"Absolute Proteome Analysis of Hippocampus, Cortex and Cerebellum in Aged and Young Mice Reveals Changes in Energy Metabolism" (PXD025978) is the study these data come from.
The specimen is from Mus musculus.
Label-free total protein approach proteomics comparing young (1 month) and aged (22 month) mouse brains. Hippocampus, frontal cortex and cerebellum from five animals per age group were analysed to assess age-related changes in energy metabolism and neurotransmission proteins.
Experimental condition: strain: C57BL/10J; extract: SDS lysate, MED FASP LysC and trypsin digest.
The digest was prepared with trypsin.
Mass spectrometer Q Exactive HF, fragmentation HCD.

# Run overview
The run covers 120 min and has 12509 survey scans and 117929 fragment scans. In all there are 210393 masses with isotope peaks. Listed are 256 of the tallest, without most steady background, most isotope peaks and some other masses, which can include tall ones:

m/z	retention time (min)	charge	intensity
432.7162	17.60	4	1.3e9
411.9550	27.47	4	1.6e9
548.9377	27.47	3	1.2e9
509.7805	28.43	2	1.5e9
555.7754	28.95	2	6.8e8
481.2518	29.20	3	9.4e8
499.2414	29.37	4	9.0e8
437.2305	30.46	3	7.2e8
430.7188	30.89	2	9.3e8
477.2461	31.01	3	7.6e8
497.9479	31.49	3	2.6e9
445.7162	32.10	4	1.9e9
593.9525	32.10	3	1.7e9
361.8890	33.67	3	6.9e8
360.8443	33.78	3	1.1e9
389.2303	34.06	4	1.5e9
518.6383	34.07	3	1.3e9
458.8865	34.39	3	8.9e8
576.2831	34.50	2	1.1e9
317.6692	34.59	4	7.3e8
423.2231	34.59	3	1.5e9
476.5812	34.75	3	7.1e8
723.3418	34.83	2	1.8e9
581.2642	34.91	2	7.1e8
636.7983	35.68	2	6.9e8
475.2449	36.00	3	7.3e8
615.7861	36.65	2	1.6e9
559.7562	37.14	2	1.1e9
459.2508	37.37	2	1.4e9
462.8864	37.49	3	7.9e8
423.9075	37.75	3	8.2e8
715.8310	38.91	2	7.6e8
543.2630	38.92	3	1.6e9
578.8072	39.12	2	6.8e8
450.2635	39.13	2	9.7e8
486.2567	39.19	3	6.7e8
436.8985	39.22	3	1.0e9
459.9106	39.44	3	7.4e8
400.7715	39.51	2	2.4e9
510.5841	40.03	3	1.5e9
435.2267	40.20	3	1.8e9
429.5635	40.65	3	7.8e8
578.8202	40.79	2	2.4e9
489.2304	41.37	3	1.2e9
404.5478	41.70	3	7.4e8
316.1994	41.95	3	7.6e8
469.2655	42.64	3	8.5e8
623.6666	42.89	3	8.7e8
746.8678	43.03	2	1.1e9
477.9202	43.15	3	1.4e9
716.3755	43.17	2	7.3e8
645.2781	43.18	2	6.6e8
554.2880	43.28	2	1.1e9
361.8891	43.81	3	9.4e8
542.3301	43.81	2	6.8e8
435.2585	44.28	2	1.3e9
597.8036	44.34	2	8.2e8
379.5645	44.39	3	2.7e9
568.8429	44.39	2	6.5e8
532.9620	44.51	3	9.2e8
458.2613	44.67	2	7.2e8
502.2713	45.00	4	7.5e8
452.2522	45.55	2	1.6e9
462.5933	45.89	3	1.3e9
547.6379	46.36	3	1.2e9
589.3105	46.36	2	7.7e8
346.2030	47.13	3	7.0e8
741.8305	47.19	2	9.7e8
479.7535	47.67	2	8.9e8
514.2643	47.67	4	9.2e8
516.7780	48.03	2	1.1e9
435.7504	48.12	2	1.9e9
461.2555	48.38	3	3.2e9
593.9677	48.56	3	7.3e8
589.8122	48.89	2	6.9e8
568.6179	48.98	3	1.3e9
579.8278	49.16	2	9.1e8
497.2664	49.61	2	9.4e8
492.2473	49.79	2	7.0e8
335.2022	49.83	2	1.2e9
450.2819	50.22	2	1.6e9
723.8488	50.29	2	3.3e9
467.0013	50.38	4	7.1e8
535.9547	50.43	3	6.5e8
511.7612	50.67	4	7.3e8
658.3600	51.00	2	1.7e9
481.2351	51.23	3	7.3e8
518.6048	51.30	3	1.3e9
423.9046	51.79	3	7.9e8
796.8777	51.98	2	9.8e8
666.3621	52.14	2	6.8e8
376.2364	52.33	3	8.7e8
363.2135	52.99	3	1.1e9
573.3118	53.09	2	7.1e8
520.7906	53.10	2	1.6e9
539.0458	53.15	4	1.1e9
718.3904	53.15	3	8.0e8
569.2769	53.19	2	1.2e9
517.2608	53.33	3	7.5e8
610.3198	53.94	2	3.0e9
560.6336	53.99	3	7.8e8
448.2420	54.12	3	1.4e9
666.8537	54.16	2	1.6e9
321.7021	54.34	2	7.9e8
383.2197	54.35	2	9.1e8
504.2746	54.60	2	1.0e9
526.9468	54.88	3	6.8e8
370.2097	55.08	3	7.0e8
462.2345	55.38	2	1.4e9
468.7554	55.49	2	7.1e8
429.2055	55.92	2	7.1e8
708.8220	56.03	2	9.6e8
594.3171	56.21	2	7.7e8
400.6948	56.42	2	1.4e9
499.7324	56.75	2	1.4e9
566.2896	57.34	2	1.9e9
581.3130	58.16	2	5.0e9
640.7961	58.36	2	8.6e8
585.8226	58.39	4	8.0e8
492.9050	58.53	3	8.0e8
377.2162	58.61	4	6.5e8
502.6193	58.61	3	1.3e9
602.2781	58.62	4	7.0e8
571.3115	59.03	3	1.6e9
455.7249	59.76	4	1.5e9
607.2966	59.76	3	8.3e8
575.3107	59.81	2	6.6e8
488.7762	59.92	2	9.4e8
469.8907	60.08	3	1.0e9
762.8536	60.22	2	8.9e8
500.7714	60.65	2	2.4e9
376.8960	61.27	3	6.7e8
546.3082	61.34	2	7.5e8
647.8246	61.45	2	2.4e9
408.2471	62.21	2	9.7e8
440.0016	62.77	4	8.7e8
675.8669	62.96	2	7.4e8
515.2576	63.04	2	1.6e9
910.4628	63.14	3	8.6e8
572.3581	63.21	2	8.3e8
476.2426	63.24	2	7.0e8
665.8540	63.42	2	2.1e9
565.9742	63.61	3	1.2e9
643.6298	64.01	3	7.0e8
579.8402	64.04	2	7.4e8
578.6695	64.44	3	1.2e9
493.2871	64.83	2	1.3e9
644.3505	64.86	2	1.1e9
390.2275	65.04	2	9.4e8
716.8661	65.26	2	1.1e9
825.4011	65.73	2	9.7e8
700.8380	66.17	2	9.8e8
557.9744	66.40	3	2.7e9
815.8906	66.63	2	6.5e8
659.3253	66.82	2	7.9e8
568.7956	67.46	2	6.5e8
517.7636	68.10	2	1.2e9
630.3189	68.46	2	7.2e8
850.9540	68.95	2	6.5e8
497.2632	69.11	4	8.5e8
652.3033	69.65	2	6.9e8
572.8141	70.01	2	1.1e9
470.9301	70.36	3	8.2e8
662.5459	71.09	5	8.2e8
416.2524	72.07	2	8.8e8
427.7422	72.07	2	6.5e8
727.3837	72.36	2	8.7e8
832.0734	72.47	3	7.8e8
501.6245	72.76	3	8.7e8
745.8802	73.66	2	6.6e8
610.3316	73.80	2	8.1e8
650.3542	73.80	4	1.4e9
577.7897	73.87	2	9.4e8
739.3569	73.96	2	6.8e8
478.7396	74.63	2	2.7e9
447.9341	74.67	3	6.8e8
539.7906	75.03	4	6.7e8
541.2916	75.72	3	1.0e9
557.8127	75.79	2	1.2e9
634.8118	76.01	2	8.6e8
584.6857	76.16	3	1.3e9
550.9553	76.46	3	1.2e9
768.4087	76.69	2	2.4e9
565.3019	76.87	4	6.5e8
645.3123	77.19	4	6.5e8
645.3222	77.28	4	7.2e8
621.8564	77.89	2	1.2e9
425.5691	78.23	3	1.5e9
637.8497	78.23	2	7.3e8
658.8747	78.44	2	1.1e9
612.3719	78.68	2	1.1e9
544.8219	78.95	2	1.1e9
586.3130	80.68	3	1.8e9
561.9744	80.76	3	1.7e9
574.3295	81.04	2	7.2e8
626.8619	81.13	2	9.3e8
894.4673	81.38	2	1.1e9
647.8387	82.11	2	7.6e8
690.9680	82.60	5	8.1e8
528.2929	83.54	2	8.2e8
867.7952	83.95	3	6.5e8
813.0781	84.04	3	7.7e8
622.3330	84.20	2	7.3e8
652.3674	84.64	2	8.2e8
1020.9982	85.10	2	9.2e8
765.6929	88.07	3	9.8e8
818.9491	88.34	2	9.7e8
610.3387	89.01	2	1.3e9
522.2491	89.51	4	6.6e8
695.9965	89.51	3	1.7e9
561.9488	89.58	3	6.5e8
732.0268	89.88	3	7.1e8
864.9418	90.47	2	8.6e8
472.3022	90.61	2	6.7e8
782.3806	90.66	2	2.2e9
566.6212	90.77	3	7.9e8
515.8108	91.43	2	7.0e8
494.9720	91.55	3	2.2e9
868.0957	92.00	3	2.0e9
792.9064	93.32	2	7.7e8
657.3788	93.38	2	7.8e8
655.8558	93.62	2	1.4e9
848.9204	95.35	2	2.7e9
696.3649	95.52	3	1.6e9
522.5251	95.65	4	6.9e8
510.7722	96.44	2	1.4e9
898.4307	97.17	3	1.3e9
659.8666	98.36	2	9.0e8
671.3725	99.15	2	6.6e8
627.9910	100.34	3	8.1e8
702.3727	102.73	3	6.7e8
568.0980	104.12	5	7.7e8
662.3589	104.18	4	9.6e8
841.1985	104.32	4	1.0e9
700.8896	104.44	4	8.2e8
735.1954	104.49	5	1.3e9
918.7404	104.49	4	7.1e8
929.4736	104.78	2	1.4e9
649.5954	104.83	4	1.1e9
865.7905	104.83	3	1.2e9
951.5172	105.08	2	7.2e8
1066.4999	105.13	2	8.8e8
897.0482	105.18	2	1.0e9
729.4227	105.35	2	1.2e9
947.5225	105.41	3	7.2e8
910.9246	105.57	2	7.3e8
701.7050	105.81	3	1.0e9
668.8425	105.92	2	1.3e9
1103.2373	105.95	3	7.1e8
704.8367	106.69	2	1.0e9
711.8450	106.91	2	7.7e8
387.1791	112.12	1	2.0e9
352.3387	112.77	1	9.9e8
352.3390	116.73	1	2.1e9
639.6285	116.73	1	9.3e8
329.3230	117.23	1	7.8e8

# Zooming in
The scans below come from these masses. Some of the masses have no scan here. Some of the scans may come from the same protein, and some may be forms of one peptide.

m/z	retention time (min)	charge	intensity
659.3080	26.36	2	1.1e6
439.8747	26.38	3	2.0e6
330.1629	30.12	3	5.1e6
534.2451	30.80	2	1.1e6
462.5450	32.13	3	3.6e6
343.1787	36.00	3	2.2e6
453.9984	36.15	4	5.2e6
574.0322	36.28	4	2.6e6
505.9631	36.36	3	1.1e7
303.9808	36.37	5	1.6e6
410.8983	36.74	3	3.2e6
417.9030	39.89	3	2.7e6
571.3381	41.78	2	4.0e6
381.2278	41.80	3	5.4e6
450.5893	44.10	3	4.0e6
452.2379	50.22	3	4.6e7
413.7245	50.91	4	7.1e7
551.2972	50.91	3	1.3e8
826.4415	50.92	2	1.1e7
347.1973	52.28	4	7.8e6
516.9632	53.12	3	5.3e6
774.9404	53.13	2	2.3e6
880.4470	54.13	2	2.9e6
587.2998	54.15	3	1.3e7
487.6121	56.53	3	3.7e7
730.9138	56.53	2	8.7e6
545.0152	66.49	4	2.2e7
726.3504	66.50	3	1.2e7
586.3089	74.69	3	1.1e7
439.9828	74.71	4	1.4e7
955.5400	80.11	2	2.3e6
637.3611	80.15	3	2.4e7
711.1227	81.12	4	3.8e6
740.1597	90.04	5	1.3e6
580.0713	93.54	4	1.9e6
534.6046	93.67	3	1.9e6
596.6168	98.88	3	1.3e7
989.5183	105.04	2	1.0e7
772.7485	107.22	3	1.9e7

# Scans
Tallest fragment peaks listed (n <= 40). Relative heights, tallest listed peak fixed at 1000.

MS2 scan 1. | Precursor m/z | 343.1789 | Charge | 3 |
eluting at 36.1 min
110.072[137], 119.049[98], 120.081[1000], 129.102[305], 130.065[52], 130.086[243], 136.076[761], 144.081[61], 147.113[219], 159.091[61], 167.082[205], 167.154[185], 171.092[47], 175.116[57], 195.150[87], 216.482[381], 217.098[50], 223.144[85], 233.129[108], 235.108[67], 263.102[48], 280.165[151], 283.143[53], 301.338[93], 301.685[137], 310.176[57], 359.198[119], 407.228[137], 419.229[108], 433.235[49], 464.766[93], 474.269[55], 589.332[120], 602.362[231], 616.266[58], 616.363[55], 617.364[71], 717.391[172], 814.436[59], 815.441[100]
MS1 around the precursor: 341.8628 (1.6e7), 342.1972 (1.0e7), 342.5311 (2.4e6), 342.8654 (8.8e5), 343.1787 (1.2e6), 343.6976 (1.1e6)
Potential peptides:
#1 YFDGLREK - 0.90
Protein: Retinol dehydrogenase 13 (Rdh13, Q8CEE7)
Peak labels:
ion	m/z
imm. F	120.08
y1-H2O	129.10
y1-NH3	130.09
imm. Y	136.08
y1	147.11
internal-FD-CO	235.11
internal-FD	263.10
a2	283.14
y5^2	301.69
y6^2	359.20
y5	602.36
y6	717.39

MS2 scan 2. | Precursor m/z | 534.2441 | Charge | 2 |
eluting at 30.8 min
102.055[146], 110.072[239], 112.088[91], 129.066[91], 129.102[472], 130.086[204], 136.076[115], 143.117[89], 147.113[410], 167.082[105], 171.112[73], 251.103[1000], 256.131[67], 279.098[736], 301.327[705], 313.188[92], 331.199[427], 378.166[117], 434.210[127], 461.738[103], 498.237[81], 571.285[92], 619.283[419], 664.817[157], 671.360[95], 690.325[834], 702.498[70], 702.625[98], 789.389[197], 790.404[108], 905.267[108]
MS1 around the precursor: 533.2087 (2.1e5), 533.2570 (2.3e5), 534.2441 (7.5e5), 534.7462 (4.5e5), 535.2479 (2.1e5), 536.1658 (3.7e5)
Potential peptides:
#1 DYVAGGACPSK - 0.99
Protein: Retinol dehydrogenase 13 (Rdh13, Q8CEE7)
Peak labels:
ion	m/z
internal-AG	129.07
y1-H2O	129.10
y1-NH3	130.09
imm. Y	136.08
internal-VA-CO	143.12
y1	147.11
internal-VA	171.11
a2	251.10
b2	279.10
y3-H2O	313.19
y3	331.20
b3	378.17
y4	434.21
y7	619.28
y8	690.33
y9	789.39

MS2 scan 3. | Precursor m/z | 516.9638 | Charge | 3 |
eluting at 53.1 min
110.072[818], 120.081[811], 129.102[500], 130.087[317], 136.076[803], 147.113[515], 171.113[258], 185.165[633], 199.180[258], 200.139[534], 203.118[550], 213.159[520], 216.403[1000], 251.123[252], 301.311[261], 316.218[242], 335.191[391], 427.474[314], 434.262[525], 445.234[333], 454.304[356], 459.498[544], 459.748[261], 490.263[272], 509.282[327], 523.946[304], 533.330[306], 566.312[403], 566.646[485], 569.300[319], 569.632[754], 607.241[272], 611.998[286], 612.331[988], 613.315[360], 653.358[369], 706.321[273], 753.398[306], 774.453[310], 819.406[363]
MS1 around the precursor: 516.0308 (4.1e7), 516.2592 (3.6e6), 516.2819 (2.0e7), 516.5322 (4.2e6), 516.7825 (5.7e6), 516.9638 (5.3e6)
Potential peptides:
#1 LIRYIDNQVVSTK - 0.90
Protein: CUE domain-containing protein 2 (Cuedc2, Q9CXX9)
Peak labels:
ion	m/z
y1-H2O	129.10
y1-NH3	130.09
imm. Y	136.08
y1	147.11
a2	199.18
y3	335.19
y4	434.26
y5	533.33
b6	774.45

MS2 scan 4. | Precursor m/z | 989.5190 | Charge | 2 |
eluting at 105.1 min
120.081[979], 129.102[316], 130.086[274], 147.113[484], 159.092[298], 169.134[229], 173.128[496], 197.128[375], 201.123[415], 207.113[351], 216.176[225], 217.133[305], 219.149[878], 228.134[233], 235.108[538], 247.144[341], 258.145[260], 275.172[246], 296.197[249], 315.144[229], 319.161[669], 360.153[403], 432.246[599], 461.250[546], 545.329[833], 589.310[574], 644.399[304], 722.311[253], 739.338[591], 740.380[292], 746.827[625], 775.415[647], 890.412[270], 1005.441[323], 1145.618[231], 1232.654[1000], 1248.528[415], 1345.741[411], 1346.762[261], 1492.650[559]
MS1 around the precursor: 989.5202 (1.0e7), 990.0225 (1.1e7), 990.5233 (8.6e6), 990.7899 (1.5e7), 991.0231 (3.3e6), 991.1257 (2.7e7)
Potential peptides:
#1 FVGGSGQISEQIMVLLGDK - 0.99
Protein: Amine oxidase [flavin-containing] A (Maoa, Q64133)
Peak labels:
ion	m/z
imm. F	120.08
y1-H2O	129.10
y1-NH3	130.09
y1	147.11
a2	219.15
b2	247.14
y3	319.16
y4	432.25
y5	545.33
y6	644.40
y10	1145.62
y11	1232.65
y12	1345.74

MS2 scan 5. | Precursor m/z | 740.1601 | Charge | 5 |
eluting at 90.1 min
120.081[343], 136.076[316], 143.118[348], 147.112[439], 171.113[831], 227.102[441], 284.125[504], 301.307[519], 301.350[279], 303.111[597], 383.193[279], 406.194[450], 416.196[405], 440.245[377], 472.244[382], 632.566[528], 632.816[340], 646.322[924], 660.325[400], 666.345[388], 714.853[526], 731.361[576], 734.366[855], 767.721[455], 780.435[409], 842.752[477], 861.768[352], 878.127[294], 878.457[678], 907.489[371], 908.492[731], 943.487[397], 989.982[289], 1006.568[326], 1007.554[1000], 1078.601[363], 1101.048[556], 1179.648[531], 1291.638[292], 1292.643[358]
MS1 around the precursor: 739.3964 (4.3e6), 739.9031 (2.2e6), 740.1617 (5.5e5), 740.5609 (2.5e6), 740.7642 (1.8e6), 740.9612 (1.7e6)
Potential peptides:
#1 GMNLLGGDENLGPEVGMQETLLHPGEEPRDGGHLK - 0.90
Protein: Protein SON (Son, Q9QX47)
Peak labels:
ion	m/z
y1	147.11
internal-GPE	284.13
b3	303.11
internal-GPEV	383.19
b4	416.20
y8^2	440.25
y12^2	646.32
y13^2	714.85
y20^3	734.37
y23^3	842.75
y24^3	861.77
y16^2	878.46
y20^2	1101.05
y12	1291.64
y12+i	1292.64

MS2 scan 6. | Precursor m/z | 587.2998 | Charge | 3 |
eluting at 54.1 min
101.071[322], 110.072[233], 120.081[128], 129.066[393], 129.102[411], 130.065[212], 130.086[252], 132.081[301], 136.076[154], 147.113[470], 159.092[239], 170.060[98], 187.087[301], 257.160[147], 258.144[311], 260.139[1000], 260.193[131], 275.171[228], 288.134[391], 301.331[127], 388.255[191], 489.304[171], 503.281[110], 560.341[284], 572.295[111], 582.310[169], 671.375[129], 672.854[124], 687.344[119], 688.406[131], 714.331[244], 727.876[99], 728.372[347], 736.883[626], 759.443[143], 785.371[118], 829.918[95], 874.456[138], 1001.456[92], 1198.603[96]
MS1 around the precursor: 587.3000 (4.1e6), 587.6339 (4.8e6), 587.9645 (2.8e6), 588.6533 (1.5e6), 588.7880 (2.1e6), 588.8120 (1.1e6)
Potential peptides:
#1 TWQRWQDAQATLQK - 0.99
Protein: Sorting nexin-1 (Snx1, Q9WV80)
Peak labels:
ion	m/z
imm. Q	101.07
y1-H2O	129.10
y1-NH3	130.09
y1	147.11
imm. W	159.09
y2-H2O	257.16
y2-NH3	258.14
a2	260.14
y2	275.17
b2	288.13
y3	388.26
y4	489.30
y5	560.34
b4	572.30
y6-NH3	671.38
y11^2	672.85
y6	688.41
y12-H2O^2	727.88
y12-NH3^2	728.37
y12^2	736.88
y7	759.44
y13^2	829.92
y8	874.46
b7	1001.46

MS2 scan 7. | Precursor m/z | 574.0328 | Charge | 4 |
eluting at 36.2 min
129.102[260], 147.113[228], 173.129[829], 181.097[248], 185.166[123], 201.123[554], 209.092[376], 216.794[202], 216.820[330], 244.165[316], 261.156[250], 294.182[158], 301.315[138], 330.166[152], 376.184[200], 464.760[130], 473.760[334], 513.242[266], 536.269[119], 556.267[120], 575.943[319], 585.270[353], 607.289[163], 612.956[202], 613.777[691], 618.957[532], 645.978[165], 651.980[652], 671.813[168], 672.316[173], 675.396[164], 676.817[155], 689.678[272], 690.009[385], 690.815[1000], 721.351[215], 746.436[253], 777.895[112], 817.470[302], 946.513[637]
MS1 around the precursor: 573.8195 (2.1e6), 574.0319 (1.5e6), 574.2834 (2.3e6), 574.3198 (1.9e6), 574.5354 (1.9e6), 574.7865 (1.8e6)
Potential peptides: no confident match
A peptide near this m/z would explain some peaks: TVEAAMQRLK (2+, m/z 573.82): y1 147.11, b2 201.12, b3 330.17, y5 675.40, y6 746.44, y7 817.47, y8 946.51

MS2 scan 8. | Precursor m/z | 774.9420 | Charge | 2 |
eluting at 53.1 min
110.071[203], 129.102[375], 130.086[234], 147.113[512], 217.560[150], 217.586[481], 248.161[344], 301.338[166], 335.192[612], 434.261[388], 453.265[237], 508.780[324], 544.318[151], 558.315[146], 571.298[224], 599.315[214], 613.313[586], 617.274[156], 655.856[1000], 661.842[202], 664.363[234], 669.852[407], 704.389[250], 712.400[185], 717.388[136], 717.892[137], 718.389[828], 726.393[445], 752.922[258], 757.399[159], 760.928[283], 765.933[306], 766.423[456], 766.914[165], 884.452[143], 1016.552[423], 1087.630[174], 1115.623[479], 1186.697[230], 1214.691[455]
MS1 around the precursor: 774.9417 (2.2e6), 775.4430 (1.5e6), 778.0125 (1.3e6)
The same neutral mass as scan 3, at another charge and at about the same time. Shared peaks include that scan's y1, y3 and y4.
Potential peptides:
#1 LIRYIDNQVVSTK - 0.99
Protein: CUE domain-containing protein 2 (Cuedc2, Q9CXX9)
Peak labels:
ion	m/z
y1-H2O	129.10
y1-NH3	130.09
y1	147.11
y2	248.16
y3	335.19
y4	434.26
b8^2	508.78
b9^2	558.32
precursor-H2O^2	765.93
precursor-NH3^2	766.42
b8	1016.55
a9	1087.63
b9	1115.62
a10	1186.70
b10	1214.69

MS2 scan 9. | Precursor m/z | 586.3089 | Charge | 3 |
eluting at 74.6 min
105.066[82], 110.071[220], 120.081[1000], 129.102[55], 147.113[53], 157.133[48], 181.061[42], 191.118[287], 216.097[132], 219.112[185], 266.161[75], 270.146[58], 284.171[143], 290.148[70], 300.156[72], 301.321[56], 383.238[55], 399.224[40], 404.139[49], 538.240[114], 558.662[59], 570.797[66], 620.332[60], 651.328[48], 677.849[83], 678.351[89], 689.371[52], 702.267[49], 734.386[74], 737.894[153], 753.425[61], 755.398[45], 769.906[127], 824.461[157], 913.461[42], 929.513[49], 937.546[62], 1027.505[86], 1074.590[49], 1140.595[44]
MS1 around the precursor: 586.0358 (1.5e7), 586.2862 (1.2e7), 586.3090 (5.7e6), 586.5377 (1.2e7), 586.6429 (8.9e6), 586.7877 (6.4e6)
Potential peptides:
#1 AFALDVINSAHERWK - 0.99
Protein: Inorganic pyrophosphatase 2, mitochondrial (Ppa2, Q91VM9)
Peak labels:
ion	m/z
imm. H	110.07
imm. F	120.08
y1-H2O	129.10
y1	147.11
a2	191.12
b2	219.11
b3	290.15
internal-ALD	300.16
internal-ALDV	399.22
y9^2	570.80
y10^2	620.33
y11^2	677.85
y11^2+i	678.35
y12^2	734.39
y5	755.40
y13^2	769.91
y7	913.46
y8	1027.51
y9	1140.60
Probably co-isolated: SQSSNDTFPTAMHIAAAVEVHK (4+, m/z 586.04): b2 216.10, y2 284.17, y3 383.24, y7 753.43, y8 824.46, y9 937.55

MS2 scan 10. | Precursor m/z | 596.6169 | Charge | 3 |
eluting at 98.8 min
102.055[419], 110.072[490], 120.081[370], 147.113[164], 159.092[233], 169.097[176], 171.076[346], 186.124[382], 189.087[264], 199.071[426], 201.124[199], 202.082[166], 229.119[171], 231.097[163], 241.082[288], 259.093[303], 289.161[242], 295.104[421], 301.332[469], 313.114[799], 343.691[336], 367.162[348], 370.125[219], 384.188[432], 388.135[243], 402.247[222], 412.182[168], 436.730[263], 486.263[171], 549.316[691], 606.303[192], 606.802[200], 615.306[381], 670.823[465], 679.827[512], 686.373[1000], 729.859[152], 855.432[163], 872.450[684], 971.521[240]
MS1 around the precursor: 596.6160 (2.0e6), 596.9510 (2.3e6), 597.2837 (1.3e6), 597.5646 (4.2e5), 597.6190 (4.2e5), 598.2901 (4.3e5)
Potential peptides:
#1 ESNVEEEVWHFLRN - 0.99
Protein: Inorganic pyrophosphatase 2, mitochondrial (Ppa2, Q91VM9)
Peak labels:
ion	m/z
a1	102.06
imm. H	110.07
imm. F	120.08
imm. W	159.09
a2	189.09
b2-H2O	199.07
internal-VE-CO	201.12
internal-SN	202.08
internal-VE	229.12
internal-EE-CO	231.10
internal-EE-H2O	241.08
internal-EE	259.09
y2	289.16
b3-H2O	313.11
y5^2	343.69
internal-EEE-H2O	370.13
internal-EEE	388.14
y3	402.25
b4-H2O	412.18
y6^2	436.73
y7^2	486.26
y4	549.32
y9-H2O^2	606.30
y9-H2O^2+i	606.80
y9^2	615.31
y10-H2O^2	670.82
y10^2	679.83
y5	686.37
y6-NH3	855.43
y6	872.45
y7	971.52

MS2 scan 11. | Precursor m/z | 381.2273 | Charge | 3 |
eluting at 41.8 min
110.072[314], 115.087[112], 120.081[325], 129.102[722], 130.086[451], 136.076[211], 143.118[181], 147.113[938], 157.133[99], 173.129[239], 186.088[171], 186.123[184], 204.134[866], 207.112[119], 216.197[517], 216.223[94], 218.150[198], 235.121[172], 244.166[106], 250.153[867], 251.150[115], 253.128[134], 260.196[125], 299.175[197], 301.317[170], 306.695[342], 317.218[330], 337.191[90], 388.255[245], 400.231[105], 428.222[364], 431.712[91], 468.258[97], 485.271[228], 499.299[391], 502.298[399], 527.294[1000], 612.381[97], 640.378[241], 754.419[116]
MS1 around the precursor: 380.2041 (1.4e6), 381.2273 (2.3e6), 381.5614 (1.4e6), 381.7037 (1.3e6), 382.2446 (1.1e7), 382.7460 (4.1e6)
Potential peptides:
#1 AAREVLNALGK - 0.99
Protein: Amine oxidase [flavin-containing] A (Maoa, Q64133)
Peak labels:
ion	m/z
a2	115.09
y1-H2O	129.10
y1-NH3	130.09
y1	147.11
internal-NA	186.09
y2-H2O	186.12
y2	204.13
y3	317.22
y4	388.26
a4	400.23
b4	428.22
y5-NH3	485.27
a5	499.30
y5	502.30
b5	527.29
a6	612.38
b6	640.38
b7	754.42

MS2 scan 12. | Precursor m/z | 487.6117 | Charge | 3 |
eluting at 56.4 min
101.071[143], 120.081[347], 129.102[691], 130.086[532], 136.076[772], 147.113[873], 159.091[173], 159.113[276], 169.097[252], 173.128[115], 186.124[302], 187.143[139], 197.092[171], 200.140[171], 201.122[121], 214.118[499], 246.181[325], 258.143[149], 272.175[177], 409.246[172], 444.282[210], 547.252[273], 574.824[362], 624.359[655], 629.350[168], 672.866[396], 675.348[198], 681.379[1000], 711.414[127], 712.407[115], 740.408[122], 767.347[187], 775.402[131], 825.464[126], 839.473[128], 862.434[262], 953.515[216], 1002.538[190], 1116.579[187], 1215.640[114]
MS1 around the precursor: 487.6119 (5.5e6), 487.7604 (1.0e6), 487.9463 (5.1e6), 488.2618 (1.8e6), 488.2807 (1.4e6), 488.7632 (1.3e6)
Potential peptides:
#1 VNVNERLVQYVK - 0.99
Protein: Amine oxidase [flavin-containing] A (Maoa, Q64133)
Peak labels:
ion	m/z
imm. Q	101.07
y1-H2O	129.10
y1-NH3	130.09
imm. Y	136.08
y1	147.11
a2	186.12
b2-NH3	197.09
b2	214.12
y2	246.18
y3	409.25
y9^2	574.82
y10^2	624.36
y11-NH3^2	672.87
y11^2	681.38
b7	825.46
b10	1215.64

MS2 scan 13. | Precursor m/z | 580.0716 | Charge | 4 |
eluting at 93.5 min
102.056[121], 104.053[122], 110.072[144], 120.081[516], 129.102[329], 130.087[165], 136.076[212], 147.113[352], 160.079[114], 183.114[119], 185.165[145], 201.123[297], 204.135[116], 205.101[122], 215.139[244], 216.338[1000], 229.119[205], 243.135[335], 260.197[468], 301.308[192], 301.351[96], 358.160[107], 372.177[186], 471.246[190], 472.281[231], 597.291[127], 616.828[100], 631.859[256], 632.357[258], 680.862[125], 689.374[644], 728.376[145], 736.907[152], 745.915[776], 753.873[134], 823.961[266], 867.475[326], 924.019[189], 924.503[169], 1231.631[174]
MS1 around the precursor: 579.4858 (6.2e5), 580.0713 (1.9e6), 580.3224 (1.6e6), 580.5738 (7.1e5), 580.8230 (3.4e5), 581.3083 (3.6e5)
Potential peptides:
#1 IEEVLSGVLDTELRYKPDLK - 0.99
Protein: Protein SON (Son, Q9QX47)
Peak labels:
ion	m/z
imm. E	102.06
y1-H2O	129.10
y1-NH3	130.09
imm. Y	136.08
y1	147.11
internal-LS-H2O	183.11
internal-LS	201.12
a2	215.14
internal-EV	229.12
b2	243.14
y2	260.20
internal-EEV	358.16
b3	372.18
b4	471.25
y4	472.28
y10^2	631.86
y10^2+i	632.36
y11-NH3^2	680.86
y11^2	689.37
y12-H2O^2	736.91
y12^2	745.92
y14^2	823.96
y15^2	867.48
y16^2	924.02

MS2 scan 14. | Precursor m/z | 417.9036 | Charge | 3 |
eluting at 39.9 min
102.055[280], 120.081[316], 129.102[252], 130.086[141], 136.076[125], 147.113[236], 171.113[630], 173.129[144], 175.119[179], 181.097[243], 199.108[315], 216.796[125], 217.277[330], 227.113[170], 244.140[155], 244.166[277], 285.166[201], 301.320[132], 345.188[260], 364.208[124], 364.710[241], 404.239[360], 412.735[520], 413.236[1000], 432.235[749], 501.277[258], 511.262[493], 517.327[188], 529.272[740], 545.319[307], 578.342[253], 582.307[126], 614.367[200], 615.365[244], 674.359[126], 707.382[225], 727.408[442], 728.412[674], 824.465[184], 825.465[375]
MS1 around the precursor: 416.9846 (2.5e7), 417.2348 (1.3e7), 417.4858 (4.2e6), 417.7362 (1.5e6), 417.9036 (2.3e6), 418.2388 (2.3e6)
Potential peptides:
#1 RGAFLEQFRK - 0.99
Protein: Tubulin gamma-2 chain (Tubg2, Q8VCK3)
Peak labels:
ion	m/z
imm. E	102.06
imm. F	120.08
y1-H2O	129.10
y1-NH3	130.09
y1	147.11
b3	285.17
y5-H2O^2	345.19
a4	404.24
b4	432.24
a5	517.33
b5	545.32
y4	578.34
b6	674.36
y5	707.38

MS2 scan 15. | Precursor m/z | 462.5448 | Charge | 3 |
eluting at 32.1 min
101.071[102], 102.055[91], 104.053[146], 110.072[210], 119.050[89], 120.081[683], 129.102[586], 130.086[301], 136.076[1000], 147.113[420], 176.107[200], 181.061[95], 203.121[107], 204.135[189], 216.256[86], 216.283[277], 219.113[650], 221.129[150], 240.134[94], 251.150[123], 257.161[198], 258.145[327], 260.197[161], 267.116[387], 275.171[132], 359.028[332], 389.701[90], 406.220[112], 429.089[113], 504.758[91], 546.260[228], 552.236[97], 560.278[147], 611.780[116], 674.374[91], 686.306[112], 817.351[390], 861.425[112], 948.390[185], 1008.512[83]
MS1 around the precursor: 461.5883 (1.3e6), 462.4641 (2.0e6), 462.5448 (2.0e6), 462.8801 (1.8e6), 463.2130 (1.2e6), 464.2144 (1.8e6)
Potential peptides:
#1 YMMVDRAEDQK - 0.90
Protein: CUE domain-containing protein 2 (Cuedc2, Q9CXX9)
Peak labels:
ion	m/z
imm. Q	101.07
imm. E	102.06
imm. M	104.05
y1-H2O	129.10
y1-NH3	130.09
imm. Y	136.08
y1	147.11
y2-H2O	257.16
y2-NH3	258.15
a2	267.12
y2	275.17
y9^2	546.26
y10^2	611.78

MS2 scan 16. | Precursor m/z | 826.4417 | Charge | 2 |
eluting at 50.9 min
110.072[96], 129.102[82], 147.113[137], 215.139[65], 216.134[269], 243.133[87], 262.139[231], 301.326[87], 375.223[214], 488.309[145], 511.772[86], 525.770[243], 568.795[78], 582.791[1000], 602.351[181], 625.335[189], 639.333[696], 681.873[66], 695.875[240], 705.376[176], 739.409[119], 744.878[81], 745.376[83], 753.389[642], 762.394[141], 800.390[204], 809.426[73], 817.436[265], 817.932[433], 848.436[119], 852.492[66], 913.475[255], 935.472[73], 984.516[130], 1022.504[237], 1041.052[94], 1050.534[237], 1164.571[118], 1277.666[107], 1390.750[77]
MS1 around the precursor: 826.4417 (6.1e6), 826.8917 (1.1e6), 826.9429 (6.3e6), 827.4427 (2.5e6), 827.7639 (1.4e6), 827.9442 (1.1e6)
Potential peptides:
#1 IEASRNELHNLLDK - 0.99
Protein: ADP-ribosylation factor-like protein 8B (Arl8b, Q9CQW2)
Peak labels:
ion	m/z
imm. H	110.07
y1-H2O	129.10
y1	147.11
a2	215.14
b2	243.13
y2	262.14
y3	375.22
y4	488.31
b9^2	525.77
b10^2	582.79
y5	602.35
b11^2	639.33
b12^2	695.88
y12^2	705.38
y6	739.41
b13-NH3^2	744.88
b13-NH3^2+i	745.38
b13^2	753.39
b7	800.39
precursor-H2O^2	817.44
precursor-NH3^2	817.93
y7	852.49
b8	913.48
b9	1050.53
b10	1164.57
b11	1277.67
b12	1390.75

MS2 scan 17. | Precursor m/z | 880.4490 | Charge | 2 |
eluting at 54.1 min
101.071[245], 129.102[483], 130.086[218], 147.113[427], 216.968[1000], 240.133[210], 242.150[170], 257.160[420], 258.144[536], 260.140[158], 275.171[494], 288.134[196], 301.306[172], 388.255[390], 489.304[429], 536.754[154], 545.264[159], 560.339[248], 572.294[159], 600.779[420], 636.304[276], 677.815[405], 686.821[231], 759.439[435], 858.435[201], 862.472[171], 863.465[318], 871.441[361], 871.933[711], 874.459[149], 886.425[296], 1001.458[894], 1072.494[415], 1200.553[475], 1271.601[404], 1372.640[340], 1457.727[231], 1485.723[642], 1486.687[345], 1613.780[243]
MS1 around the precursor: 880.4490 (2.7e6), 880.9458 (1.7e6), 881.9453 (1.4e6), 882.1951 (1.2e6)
The same neutral mass as scan 6, in a different charge state and at about the same time. Recurring here: that scan's b7, y1, y2, y3, y4, y5, y7 and y8.
Potential peptides:
#1 TWQRWQDAQATLQK - 0.99
Protein: Sorting nexin-1 (Snx1, Q9WV80)
Peak labels:
ion	m/z
imm. Q	101.07
y1-H2O	129.10
y1-NH3	130.09
y1	147.11
internal-LQ	242.15
y2-H2O	257.16
y2-NH3	258.14
a2	260.14
y2	275.17
b2	288.13
y3	388.26
y4	489.30
b8^2	536.75
y5	560.34
b4	572.29
b9^2	600.78
b10^2	636.30
b11-H2O^2	677.82
b11^2	686.82
y7	759.44
a6	858.44
precursor-H2O^2	871.44
precursor-NH3^2	871.93
y8	874.46
b6	886.43
b7	1001.46
b8	1072.49
b9	1200.55
b10	1271.60
b11	1372.64
a12	1457.73
b12	1485.72
b13	1613.78

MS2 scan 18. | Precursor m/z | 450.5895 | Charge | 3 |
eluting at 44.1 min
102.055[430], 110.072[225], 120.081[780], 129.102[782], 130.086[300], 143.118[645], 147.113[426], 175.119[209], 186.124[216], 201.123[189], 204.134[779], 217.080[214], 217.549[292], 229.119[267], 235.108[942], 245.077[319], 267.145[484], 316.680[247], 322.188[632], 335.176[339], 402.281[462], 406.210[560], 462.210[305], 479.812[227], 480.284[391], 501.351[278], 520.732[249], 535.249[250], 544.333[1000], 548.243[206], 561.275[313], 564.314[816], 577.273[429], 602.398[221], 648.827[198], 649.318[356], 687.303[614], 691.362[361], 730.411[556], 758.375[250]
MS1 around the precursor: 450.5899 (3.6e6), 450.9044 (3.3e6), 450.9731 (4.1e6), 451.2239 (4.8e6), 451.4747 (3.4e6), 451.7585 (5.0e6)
Potential peptides:
#1 DFERISTVVRK - 0.99
Protein: Sorting nexin-1 (Snx1, Q9WV80)
Peak labels:
ion	m/z
imm. E	102.06
imm. F	120.08
y1-H2O	129.10
y1-NH3	130.09
y1	147.11
a2	235.11
y3	402.28
y8^2	479.81
y4	501.35
y9^2	544.33
b4	548.24
y5	602.40

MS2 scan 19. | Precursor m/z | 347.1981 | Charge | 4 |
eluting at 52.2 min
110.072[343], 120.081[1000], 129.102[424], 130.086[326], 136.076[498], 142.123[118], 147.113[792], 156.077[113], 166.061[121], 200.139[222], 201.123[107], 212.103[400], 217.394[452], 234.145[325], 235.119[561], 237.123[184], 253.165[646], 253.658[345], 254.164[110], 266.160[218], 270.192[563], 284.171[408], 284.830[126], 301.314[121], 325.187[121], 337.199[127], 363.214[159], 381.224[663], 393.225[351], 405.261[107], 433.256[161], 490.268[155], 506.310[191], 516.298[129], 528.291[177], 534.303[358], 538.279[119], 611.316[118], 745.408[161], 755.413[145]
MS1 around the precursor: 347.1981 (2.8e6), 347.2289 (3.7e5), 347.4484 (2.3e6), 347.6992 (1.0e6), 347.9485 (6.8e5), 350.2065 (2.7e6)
Potential peptides:
#1 LRYTPNIFPHK - 0.99
Protein: Inorganic pyrophosphatase 2, mitochondrial (Ppa2, Q91VM9)
Peak labels:
ion	m/z
imm. H	110.07
imm. F	120.08
y1-H2O	129.10
y1-NH3	130.09
imm. Y	136.08
y1	147.11
internal-PN	212.10
internal-PH	235.12
b2-NH3	253.17
y2-H2O	266.16
b2	270.19
y2	284.17
y7^3	284.83
internal-PNI	325.19
y3-H2O	363.21
y3	381.22
a3	405.26
b3	433.26
a4	506.31
y4	528.29
b4	534.30
y6	755.41

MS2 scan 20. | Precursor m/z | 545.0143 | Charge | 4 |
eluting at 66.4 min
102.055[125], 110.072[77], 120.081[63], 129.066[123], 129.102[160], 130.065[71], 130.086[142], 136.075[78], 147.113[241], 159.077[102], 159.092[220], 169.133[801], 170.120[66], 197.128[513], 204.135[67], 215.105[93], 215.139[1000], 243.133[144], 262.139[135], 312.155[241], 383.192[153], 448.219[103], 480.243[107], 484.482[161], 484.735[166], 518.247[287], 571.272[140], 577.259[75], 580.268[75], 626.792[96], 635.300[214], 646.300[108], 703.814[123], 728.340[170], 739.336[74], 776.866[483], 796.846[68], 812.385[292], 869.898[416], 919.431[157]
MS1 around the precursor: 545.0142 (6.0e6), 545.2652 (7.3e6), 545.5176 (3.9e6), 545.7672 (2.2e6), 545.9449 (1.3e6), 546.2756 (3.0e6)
Potential peptides:
#1 EIPVDAPWQARHAEEWDK - 0.99
Protein: Amine oxidase [flavin-containing] A (Maoa, Q64133)
Peak labels:
ion	m/z
a1	102.06
imm. H	110.07
y1-H2O	129.10
y1-NH3	130.09
y1	147.11
imm. W	159.09
internal-PV-CO	169.13
internal-PV	197.13
a2	215.14
b2	243.13
y2	262.14
internal-PVD	312.16
internal-PVDA	383.19
y3	448.22
internal-PVDAP	480.24
y16^4	484.48
y16^4+i	484.74
y12^3	518.25
y9^2	571.27
y4	577.26
y14^3	580.27
y10-NH3^2	626.79
y10^2	635.30
y11^2	728.34
y12^2	776.87
y13^2	812.39
y14^2	869.90
y15^2	919.43

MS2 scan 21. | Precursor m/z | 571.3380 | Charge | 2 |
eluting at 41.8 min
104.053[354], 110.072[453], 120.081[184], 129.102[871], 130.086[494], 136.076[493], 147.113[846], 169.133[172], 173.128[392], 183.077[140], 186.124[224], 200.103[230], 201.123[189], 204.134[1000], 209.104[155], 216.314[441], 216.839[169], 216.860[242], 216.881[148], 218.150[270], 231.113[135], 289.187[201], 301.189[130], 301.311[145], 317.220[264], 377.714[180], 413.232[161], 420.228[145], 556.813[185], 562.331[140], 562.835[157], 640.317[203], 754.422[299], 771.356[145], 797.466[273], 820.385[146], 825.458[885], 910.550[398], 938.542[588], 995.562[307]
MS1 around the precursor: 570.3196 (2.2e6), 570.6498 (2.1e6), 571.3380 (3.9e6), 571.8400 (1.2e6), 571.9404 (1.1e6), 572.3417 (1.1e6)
The same neutral mass as scan 11, at another charge and at about the same time. Recurring here: scan 11's b7, y1, y2 and y3.
Potential peptides:
#1 AAREVLNALGK - 0.90
Protein: Amine oxidase [flavin-containing] A (Maoa, Q64133)
Peak labels:
ion	m/z
y1-H2O	129.10
y1-NH3	130.09
y1	147.11
y2-H2O	186.12
y2	204.13
y3	317.22
b7^2	377.71
b8^2	413.23
precursor-H2O^2	562.33
precursor-H2O^2+i	562.84
b7	754.42
a8	797.47
b8	825.46
a9	910.55
b9	938.54
b10	995.56

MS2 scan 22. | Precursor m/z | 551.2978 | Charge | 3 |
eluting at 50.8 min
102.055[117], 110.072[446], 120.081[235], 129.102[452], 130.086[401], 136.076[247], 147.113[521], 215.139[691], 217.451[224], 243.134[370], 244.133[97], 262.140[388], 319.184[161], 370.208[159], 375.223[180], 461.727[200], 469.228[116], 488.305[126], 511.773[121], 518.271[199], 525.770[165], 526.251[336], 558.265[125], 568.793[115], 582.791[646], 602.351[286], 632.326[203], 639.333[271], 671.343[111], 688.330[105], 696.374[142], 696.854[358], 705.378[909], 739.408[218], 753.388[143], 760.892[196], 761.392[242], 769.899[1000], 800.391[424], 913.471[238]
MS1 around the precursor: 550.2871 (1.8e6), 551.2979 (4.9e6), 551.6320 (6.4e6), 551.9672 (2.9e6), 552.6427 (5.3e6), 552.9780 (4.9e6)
The same neutral mass as scan 16, at another charge and at about the same time. The peaks in common include that scan's b13^2, y1, y2, y3, y4, y5, y6 and y12^2.
Potential peptides:
#1 IEASRNELHNLLDK - 0.99
Protein: ADP-ribosylation factor-like protein 8B (Arl8b, Q9CQW2)
Peak labels:
ion	m/z
imm. E	102.06
imm. H	110.07
y1-H2O	129.10
y1-NH3	130.09
y1	147.11
a2	215.14
b2	243.13
y2	262.14
y6^2	370.21
y3	375.22
y4	488.31
b9^2	525.77
b10^2	582.79
y5	602.35
b11^2	639.33
b6	671.34
y12-H2O^2	696.37
y12^2	705.38
y6	739.41
b13^2	753.39
y13-H2O^2	760.89
y13-NH3^2	761.39
y13^2	769.90
b7	800.39
b8	913.47

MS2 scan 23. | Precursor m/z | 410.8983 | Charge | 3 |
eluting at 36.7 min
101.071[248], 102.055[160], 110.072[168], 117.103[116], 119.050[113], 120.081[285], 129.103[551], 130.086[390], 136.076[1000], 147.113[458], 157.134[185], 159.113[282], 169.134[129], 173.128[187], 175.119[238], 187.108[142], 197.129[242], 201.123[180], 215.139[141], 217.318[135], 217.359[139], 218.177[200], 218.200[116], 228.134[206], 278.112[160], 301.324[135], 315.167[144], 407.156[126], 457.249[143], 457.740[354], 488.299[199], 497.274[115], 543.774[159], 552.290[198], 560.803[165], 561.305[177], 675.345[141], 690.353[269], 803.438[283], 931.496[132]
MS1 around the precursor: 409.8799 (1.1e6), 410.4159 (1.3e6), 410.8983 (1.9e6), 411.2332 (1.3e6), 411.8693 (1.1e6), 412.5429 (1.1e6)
Potential peptides:
#1 LSVQLSDARNK - 0.98
Protein: CUE domain-containing protein 2 (Cuedc2, Q9CXX9)
Peak labels:
ion	m/z
imm. Q	101.07
y1-H2O	129.10
y1-NH3	130.09
y1	147.11
a2	173.13
b2	201.12
internal-SVQ	315.17
y8-H2O^2	457.25
y8-NH3^2	457.74
y4	488.30
y6	690.35
y7	803.44
y8	931.50

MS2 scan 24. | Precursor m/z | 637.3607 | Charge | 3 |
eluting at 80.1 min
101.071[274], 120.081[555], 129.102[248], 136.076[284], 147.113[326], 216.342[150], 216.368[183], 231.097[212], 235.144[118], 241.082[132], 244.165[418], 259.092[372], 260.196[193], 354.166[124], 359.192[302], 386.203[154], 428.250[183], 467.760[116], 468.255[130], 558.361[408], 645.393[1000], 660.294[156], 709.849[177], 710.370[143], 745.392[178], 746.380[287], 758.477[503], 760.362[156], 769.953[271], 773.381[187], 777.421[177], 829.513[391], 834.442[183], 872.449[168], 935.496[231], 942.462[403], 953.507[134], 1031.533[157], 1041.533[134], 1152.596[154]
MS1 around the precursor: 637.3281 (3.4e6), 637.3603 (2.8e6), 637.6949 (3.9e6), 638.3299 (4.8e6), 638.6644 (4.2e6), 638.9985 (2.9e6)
Potential peptides:
#1 EELPRAVGTQALSGAGLLK - 0.99
Protein: Sorting nexin-1 (Snx1, Q9WV80)
Peak labels:
ion	m/z
imm. Q	101.07
y1-H2O	129.10
y1	147.11
a2	231.10
b2-H2O	241.08
b2	259.09
y2	260.20
b3-H2O	354.17
internal-VGTQ	386.20
b9-H2O^2	468.26
y6	558.36
y7	645.39
y8	758.48
y16^2	769.95
b7-H2O	777.42
y9	829.51
b8-H2O	834.44
b9-H2O	935.50
b9	953.51
b11	1152.60
Probably co-isolated: GRIAVGSDADVVIWDPDK (3+, m/z 638.33): y3 359.19, y5 660.29, y6 773.38, y7 872.45, b10 942.46, b11 1041.53

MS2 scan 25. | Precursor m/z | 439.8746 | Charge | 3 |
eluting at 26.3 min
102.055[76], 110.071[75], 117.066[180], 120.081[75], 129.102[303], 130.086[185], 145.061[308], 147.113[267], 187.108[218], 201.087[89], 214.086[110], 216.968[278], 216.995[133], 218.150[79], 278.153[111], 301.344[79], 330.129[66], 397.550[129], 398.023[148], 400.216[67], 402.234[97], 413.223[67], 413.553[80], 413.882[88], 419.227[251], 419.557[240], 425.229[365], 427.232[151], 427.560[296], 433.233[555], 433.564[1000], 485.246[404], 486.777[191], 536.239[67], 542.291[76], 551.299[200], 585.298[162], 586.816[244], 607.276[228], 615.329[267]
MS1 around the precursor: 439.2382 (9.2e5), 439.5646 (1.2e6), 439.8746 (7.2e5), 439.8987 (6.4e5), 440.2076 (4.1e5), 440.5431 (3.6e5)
Potential peptides:
#1 DVRNPEAEEMK - 0.99
Protein: CUE domain-containing protein 2 (Cuedc2, Q9CXX9)
Peak labels:
ion	m/z
imm. E	102.06
y1-H2O	129.10
y1-NH3	130.09
y1	147.11
a2	187.11
y2	278.15
b4	485.25
y4	536.24
y5	607.28

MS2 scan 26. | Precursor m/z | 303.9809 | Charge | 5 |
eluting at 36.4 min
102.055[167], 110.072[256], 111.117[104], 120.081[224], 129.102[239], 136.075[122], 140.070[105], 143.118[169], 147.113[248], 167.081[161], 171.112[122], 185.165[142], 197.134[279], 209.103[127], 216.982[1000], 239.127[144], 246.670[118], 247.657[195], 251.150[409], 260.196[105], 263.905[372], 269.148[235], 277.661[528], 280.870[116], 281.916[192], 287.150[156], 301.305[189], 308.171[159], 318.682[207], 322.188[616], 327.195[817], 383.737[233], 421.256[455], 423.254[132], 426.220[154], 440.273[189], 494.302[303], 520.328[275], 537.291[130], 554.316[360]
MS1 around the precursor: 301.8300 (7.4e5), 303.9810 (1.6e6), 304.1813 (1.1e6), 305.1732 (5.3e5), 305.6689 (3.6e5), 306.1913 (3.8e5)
Potential peptides:
#1 LHAVVETLVNHRK - 0.99
Protein: Sorting nexin-1 (Snx1, Q9WV80)
Peak labels:
ion	m/z
imm. E	102.06
imm. H	110.07
y1-H2O	129.10
internal-AV-CO	143.12
y1	147.11
internal-AV	171.11
internal-HA	209.10
b2	251.15
y4-NH3^2	269.15
y4^2	277.66
internal-HAV	308.17
y5-NH3^2	318.68
b3	322.19
y5^2	327.20
y6^2	383.74
b4	421.26
y3	440.27
b5	520.33
y4-NH3	537.29
y4	554.32

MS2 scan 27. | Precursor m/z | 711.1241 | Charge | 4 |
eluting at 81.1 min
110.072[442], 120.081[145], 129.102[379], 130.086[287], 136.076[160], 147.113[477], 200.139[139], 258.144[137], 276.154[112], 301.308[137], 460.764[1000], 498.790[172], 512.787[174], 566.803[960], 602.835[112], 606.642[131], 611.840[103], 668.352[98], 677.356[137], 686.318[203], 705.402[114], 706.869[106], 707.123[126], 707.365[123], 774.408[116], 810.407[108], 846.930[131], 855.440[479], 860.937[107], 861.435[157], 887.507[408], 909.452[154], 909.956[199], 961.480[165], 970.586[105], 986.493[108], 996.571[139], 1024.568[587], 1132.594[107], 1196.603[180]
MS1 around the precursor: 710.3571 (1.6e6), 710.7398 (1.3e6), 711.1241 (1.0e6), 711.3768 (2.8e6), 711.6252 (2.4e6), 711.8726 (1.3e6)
Potential peptides:
#1 YLQRIVNHPTMLQDPDVREFLEK - 0.90
Protein: Sorting nexin-1 (Snx1, Q9WV80)
Peak labels:
ion	m/z
imm. H	110.07
imm. F	120.08
y1-H2O	129.10
y1-NH3	130.09
imm. Y	136.08
y1	147.11
y2-H2O	258.14
y2	276.15
y7^2	460.76
b8^2	512.79
y9^2	566.80
b10-H2O^2	602.84
y15^3	606.64
b10^2	611.84
b11-H2O^2	668.35
b11^2	677.36
internal-PTMLQD	686.32
precursor-NH3^4	706.87
precursor-NH3^4+i	707.12
y13^2	810.41
b14-NH3^2	846.93
b14^2	855.44
y14^2	860.94
y14^2+i	861.44
b7	887.51
y15^2	909.45
y15^2+i	909.96
b16^2	961.48
a8	996.57
b8	1024.57
y9	1132.59

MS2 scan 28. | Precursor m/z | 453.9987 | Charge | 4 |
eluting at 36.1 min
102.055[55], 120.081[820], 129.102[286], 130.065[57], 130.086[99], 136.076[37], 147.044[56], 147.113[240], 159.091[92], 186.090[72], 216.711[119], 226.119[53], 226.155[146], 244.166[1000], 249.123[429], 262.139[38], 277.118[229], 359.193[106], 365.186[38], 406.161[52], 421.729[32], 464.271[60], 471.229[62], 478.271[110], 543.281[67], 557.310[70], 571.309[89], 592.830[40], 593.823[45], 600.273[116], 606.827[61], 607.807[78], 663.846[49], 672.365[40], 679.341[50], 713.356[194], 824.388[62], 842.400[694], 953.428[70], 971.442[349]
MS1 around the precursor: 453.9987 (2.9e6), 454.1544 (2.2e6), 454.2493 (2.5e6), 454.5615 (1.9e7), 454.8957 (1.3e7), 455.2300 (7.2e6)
Potential peptides:
#1 RESEARLLWANKPDK - 0.99
Protein: Sorting nexin-1 (Snx1, Q9WV80)
Peak labels:
ion	m/z
imm. E	102.06
y1-H2O	129.10
y1-NH3	130.09
y1	147.11
imm. W	159.09
y2	262.14
y3	359.19
b6^2	365.19
b7^2	421.73
b8^2	478.27
b9^2	571.31
b10^2	606.83
b11^2	663.85
y6	672.37

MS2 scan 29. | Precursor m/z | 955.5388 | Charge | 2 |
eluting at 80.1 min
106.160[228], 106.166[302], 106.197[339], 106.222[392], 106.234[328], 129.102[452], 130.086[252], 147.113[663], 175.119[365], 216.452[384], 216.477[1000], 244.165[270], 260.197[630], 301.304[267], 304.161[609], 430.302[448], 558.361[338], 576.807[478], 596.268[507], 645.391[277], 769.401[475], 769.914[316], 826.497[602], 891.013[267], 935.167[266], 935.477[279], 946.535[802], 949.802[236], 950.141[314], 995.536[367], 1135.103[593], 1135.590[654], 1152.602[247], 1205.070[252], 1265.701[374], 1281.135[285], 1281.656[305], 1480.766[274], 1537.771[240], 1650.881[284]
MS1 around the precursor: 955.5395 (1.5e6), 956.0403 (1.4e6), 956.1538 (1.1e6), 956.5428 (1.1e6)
The same neutral mass as scan 24, at another charge and at about the same time. Shared peaks include scan 24's b11, y1, y2, y6 and y7.
Potential peptides:
#1 EELPRAVGTQALSGAGLLK - 0.99
Protein: Sorting nexin-1 (Snx1, Q9WV80)
Peak labels:
ion	m/z
y1-H2O	129.10
y1-NH3	130.09
y1	147.11
y2	260.20
y4	430.30
y6	558.36
b11^2	576.81
y7	645.39
b16^2	769.40
y17^2	826.50
y18^2	891.01
precursor-H2O^2	946.54
b11	1152.60
b15	1480.77
b17	1650.88

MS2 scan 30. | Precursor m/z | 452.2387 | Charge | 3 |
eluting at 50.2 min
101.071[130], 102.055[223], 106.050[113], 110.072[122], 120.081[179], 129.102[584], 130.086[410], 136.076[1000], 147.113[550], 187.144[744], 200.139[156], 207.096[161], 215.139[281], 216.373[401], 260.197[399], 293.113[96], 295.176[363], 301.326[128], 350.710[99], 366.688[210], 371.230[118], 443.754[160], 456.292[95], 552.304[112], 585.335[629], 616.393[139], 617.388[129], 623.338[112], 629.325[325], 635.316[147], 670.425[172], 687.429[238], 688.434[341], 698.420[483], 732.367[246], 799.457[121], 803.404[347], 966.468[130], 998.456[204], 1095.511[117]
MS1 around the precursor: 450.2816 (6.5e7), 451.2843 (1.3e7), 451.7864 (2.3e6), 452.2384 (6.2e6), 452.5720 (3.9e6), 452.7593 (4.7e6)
Potential peptides:
#1 PSRLYDAYELK - 0.90
Protein: Annexin A5 (Anxa5, P48036)
Peak labels:
ion	m/z
imm. E	102.06
y1-H2O	129.10
y1-NH3	130.09
imm. Y	136.08
y1	147.11
y2	260.20
b6^2	366.69
y3-H2O	371.23
y4	552.30
y5	623.34
y10^2	629.33
b6	732.37
b7	803.40
b8	966.47
b9	1095.51

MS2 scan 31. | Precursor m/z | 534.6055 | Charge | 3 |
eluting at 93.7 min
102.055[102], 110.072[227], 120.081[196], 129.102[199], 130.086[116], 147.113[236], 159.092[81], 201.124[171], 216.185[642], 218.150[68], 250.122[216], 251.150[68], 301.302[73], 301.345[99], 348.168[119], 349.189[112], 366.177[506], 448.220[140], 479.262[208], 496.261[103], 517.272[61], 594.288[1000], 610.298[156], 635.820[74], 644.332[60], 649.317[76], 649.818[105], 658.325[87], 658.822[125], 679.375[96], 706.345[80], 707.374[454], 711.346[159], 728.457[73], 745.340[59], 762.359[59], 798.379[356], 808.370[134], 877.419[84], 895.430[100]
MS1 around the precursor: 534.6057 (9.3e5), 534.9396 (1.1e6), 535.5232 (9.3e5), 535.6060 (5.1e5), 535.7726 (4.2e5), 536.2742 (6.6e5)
Potential peptides:
#1 DIHLDLPSTNFVCK - 0.99
Protein: Protein SON (Son, Q9QX47)
Peak labels:
ion	m/z
imm. H	110.07
imm. F	120.08
y1-H2O	129.10
y1-NH3	130.09
y1	147.11
a2	201.12
y2	250.12
internal-IH	251.15
b3-H2O	348.17
y3	349.19
b3	366.18
y8^2	448.22
b4	479.26
y4	496.26
b5	594.29
y5	610.30
a6	679.38
b6	707.37
y6	711.35
y7	798.38
y8-H2O	877.42
y8	895.43

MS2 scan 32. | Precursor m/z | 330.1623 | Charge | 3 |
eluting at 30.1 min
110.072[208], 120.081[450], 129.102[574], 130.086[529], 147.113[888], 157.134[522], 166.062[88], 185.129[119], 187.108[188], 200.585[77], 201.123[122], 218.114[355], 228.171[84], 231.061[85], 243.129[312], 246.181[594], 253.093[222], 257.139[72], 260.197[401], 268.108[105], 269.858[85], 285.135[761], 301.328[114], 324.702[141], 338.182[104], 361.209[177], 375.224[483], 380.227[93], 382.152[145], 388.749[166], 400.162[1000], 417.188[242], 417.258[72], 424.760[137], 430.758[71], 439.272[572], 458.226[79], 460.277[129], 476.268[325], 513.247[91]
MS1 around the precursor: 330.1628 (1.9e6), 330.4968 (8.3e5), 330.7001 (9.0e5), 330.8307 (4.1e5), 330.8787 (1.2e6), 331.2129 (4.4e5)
Potential peptides:
#1 FHDIDDVK - 0.99
Protein: Inorganic pyrophosphatase 2, mitochondrial (Ppa2, Q91VM9)
Peak labels:
ion	m/z
imm. H	110.07
imm. F	120.08
y1-H2O	129.10
y1-NH3	130.09
y1	147.11
b3^2	200.59
y2-H2O	228.17
internal-DD	231.06
y2	246.18
internal-HD	253.09
a2	257.14
b2	285.14
y3	361.21
b3-H2O	382.15
b3	400.16
y4-H2O	458.23
b4	513.25

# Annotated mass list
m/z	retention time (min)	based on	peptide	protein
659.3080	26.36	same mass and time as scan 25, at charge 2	DVRNPEAEEMK	Cuedc2
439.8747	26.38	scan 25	DVRNPEAEEMK	Cuedc2
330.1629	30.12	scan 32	FHDIDDVK	Ppa2
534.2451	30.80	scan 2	DYVAGGACPSK	Rdh13
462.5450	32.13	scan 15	YMMVDRAEDQK	Cuedc2
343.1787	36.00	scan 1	YFDGLREK	Rdh13
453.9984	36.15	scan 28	RESEARLLWANKPDK	Snx1
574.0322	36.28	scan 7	not assigned	-
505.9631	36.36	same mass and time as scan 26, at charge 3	LHAVVETLVNHRK	Snx1
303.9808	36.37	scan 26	LHAVVETLVNHRK	Snx1
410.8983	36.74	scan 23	LSVQLSDARNK	Cuedc2
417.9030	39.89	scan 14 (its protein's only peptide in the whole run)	RGAFLEQFRK	Tubg2 (rests on one peptide)
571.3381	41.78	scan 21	AAREVLNALGK	Maoa
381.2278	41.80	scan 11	AAREVLNALGK	Maoa
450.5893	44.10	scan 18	DFERISTVVRK	Snx1
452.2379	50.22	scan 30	PSRLYDAYELK	Anxa5
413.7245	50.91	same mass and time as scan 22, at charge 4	IEASRNELHNLLDK	Arl8b
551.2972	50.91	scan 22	IEASRNELHNLLDK	Arl8b
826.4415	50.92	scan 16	IEASRNELHNLLDK	Arl8b
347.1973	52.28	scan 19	LRYTPNIFPHK	Ppa2
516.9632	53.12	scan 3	LIRYIDNQVVSTK	Cuedc2
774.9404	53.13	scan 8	LIRYIDNQVVSTK	Cuedc2
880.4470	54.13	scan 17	TWQRWQDAQATLQK	Snx1
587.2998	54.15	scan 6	TWQRWQDAQATLQK	Snx1
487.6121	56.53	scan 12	VNVNERLVQYVK	Maoa
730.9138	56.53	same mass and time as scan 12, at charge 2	VNVNERLVQYVK	Maoa
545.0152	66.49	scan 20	EIPVDAPWQARHAEEWDK	Maoa
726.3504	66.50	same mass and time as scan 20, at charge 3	EIPVDAPWQARHAEEWDK	Maoa
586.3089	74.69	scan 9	AFALDVINSAHERWK	Ppa2
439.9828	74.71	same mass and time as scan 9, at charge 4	AFALDVINSAHERWK	Ppa2
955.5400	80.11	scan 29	EELPRAVGTQALSGAGLLK	Snx1
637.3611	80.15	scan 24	EELPRAVGTQALSGAGLLK	Snx1
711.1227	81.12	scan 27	YLQRIVNHPTMLQDPDVREFLEK	Snx1
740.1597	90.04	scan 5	GMNLLGGDENLGPEVGMQETLLHPGEEPRDGGHLK	Son
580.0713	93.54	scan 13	IEEVLSGVLDTELRYKPDLK	Son
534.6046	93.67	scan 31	DIHLDLPSTNFVCK	Son
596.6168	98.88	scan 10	ESNVEEEVWHFLRN	Ppa2
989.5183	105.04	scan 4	FVGGSGQISEQIMVLLGDK	Maoa
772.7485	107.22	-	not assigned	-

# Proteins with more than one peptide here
- Scans 1 and 2: 2 peptides of Retinol dehydrogenase 13 (Rdh13, Q8CEE7). These scans cover residues 23-33 and 287-294 of its 334 residues.
- Scans 3, 8, 15, 23 and 25: 4 peptides of CUE domain-containing protein 2 (Cuedc2, Q9CXX9). These scans cover residues 83-93, 217-227, 241-253 and 259-269 of its 284 residues.
- Scans 4, 11, 12, 20 and 21: 4 peptides of Amine oxidase [flavin-containing] A (Maoa, Q64133). These scans cover residues 91-102, 137-154, 219-237 and 455-465 of its 526 residues.
- Scans 5, 13 and 31: 3 peptides of Protein SON (Son, Q9QX47). These scans cover residues 65-84, 1515-1549 and 1690-1703 of its 2444 residues.
- Scans 6, 17, 18, 24, 26, 27, 28 and 29: 6 peptides of Sorting nexin-1 (Snx1, Q9WV80). These scans cover residues 245-286, 326-338, 416-429, 431-445 and 466-476 of its 522 residues.
- Scans 9, 10, 19 and 32: 4 peptides of Inorganic pyrophosphatase 2, mitochondrial (Ppa2, Q91VM9). These scans cover residues 121-131, 212-219, 257-271 and 317-330 of its 330 residues.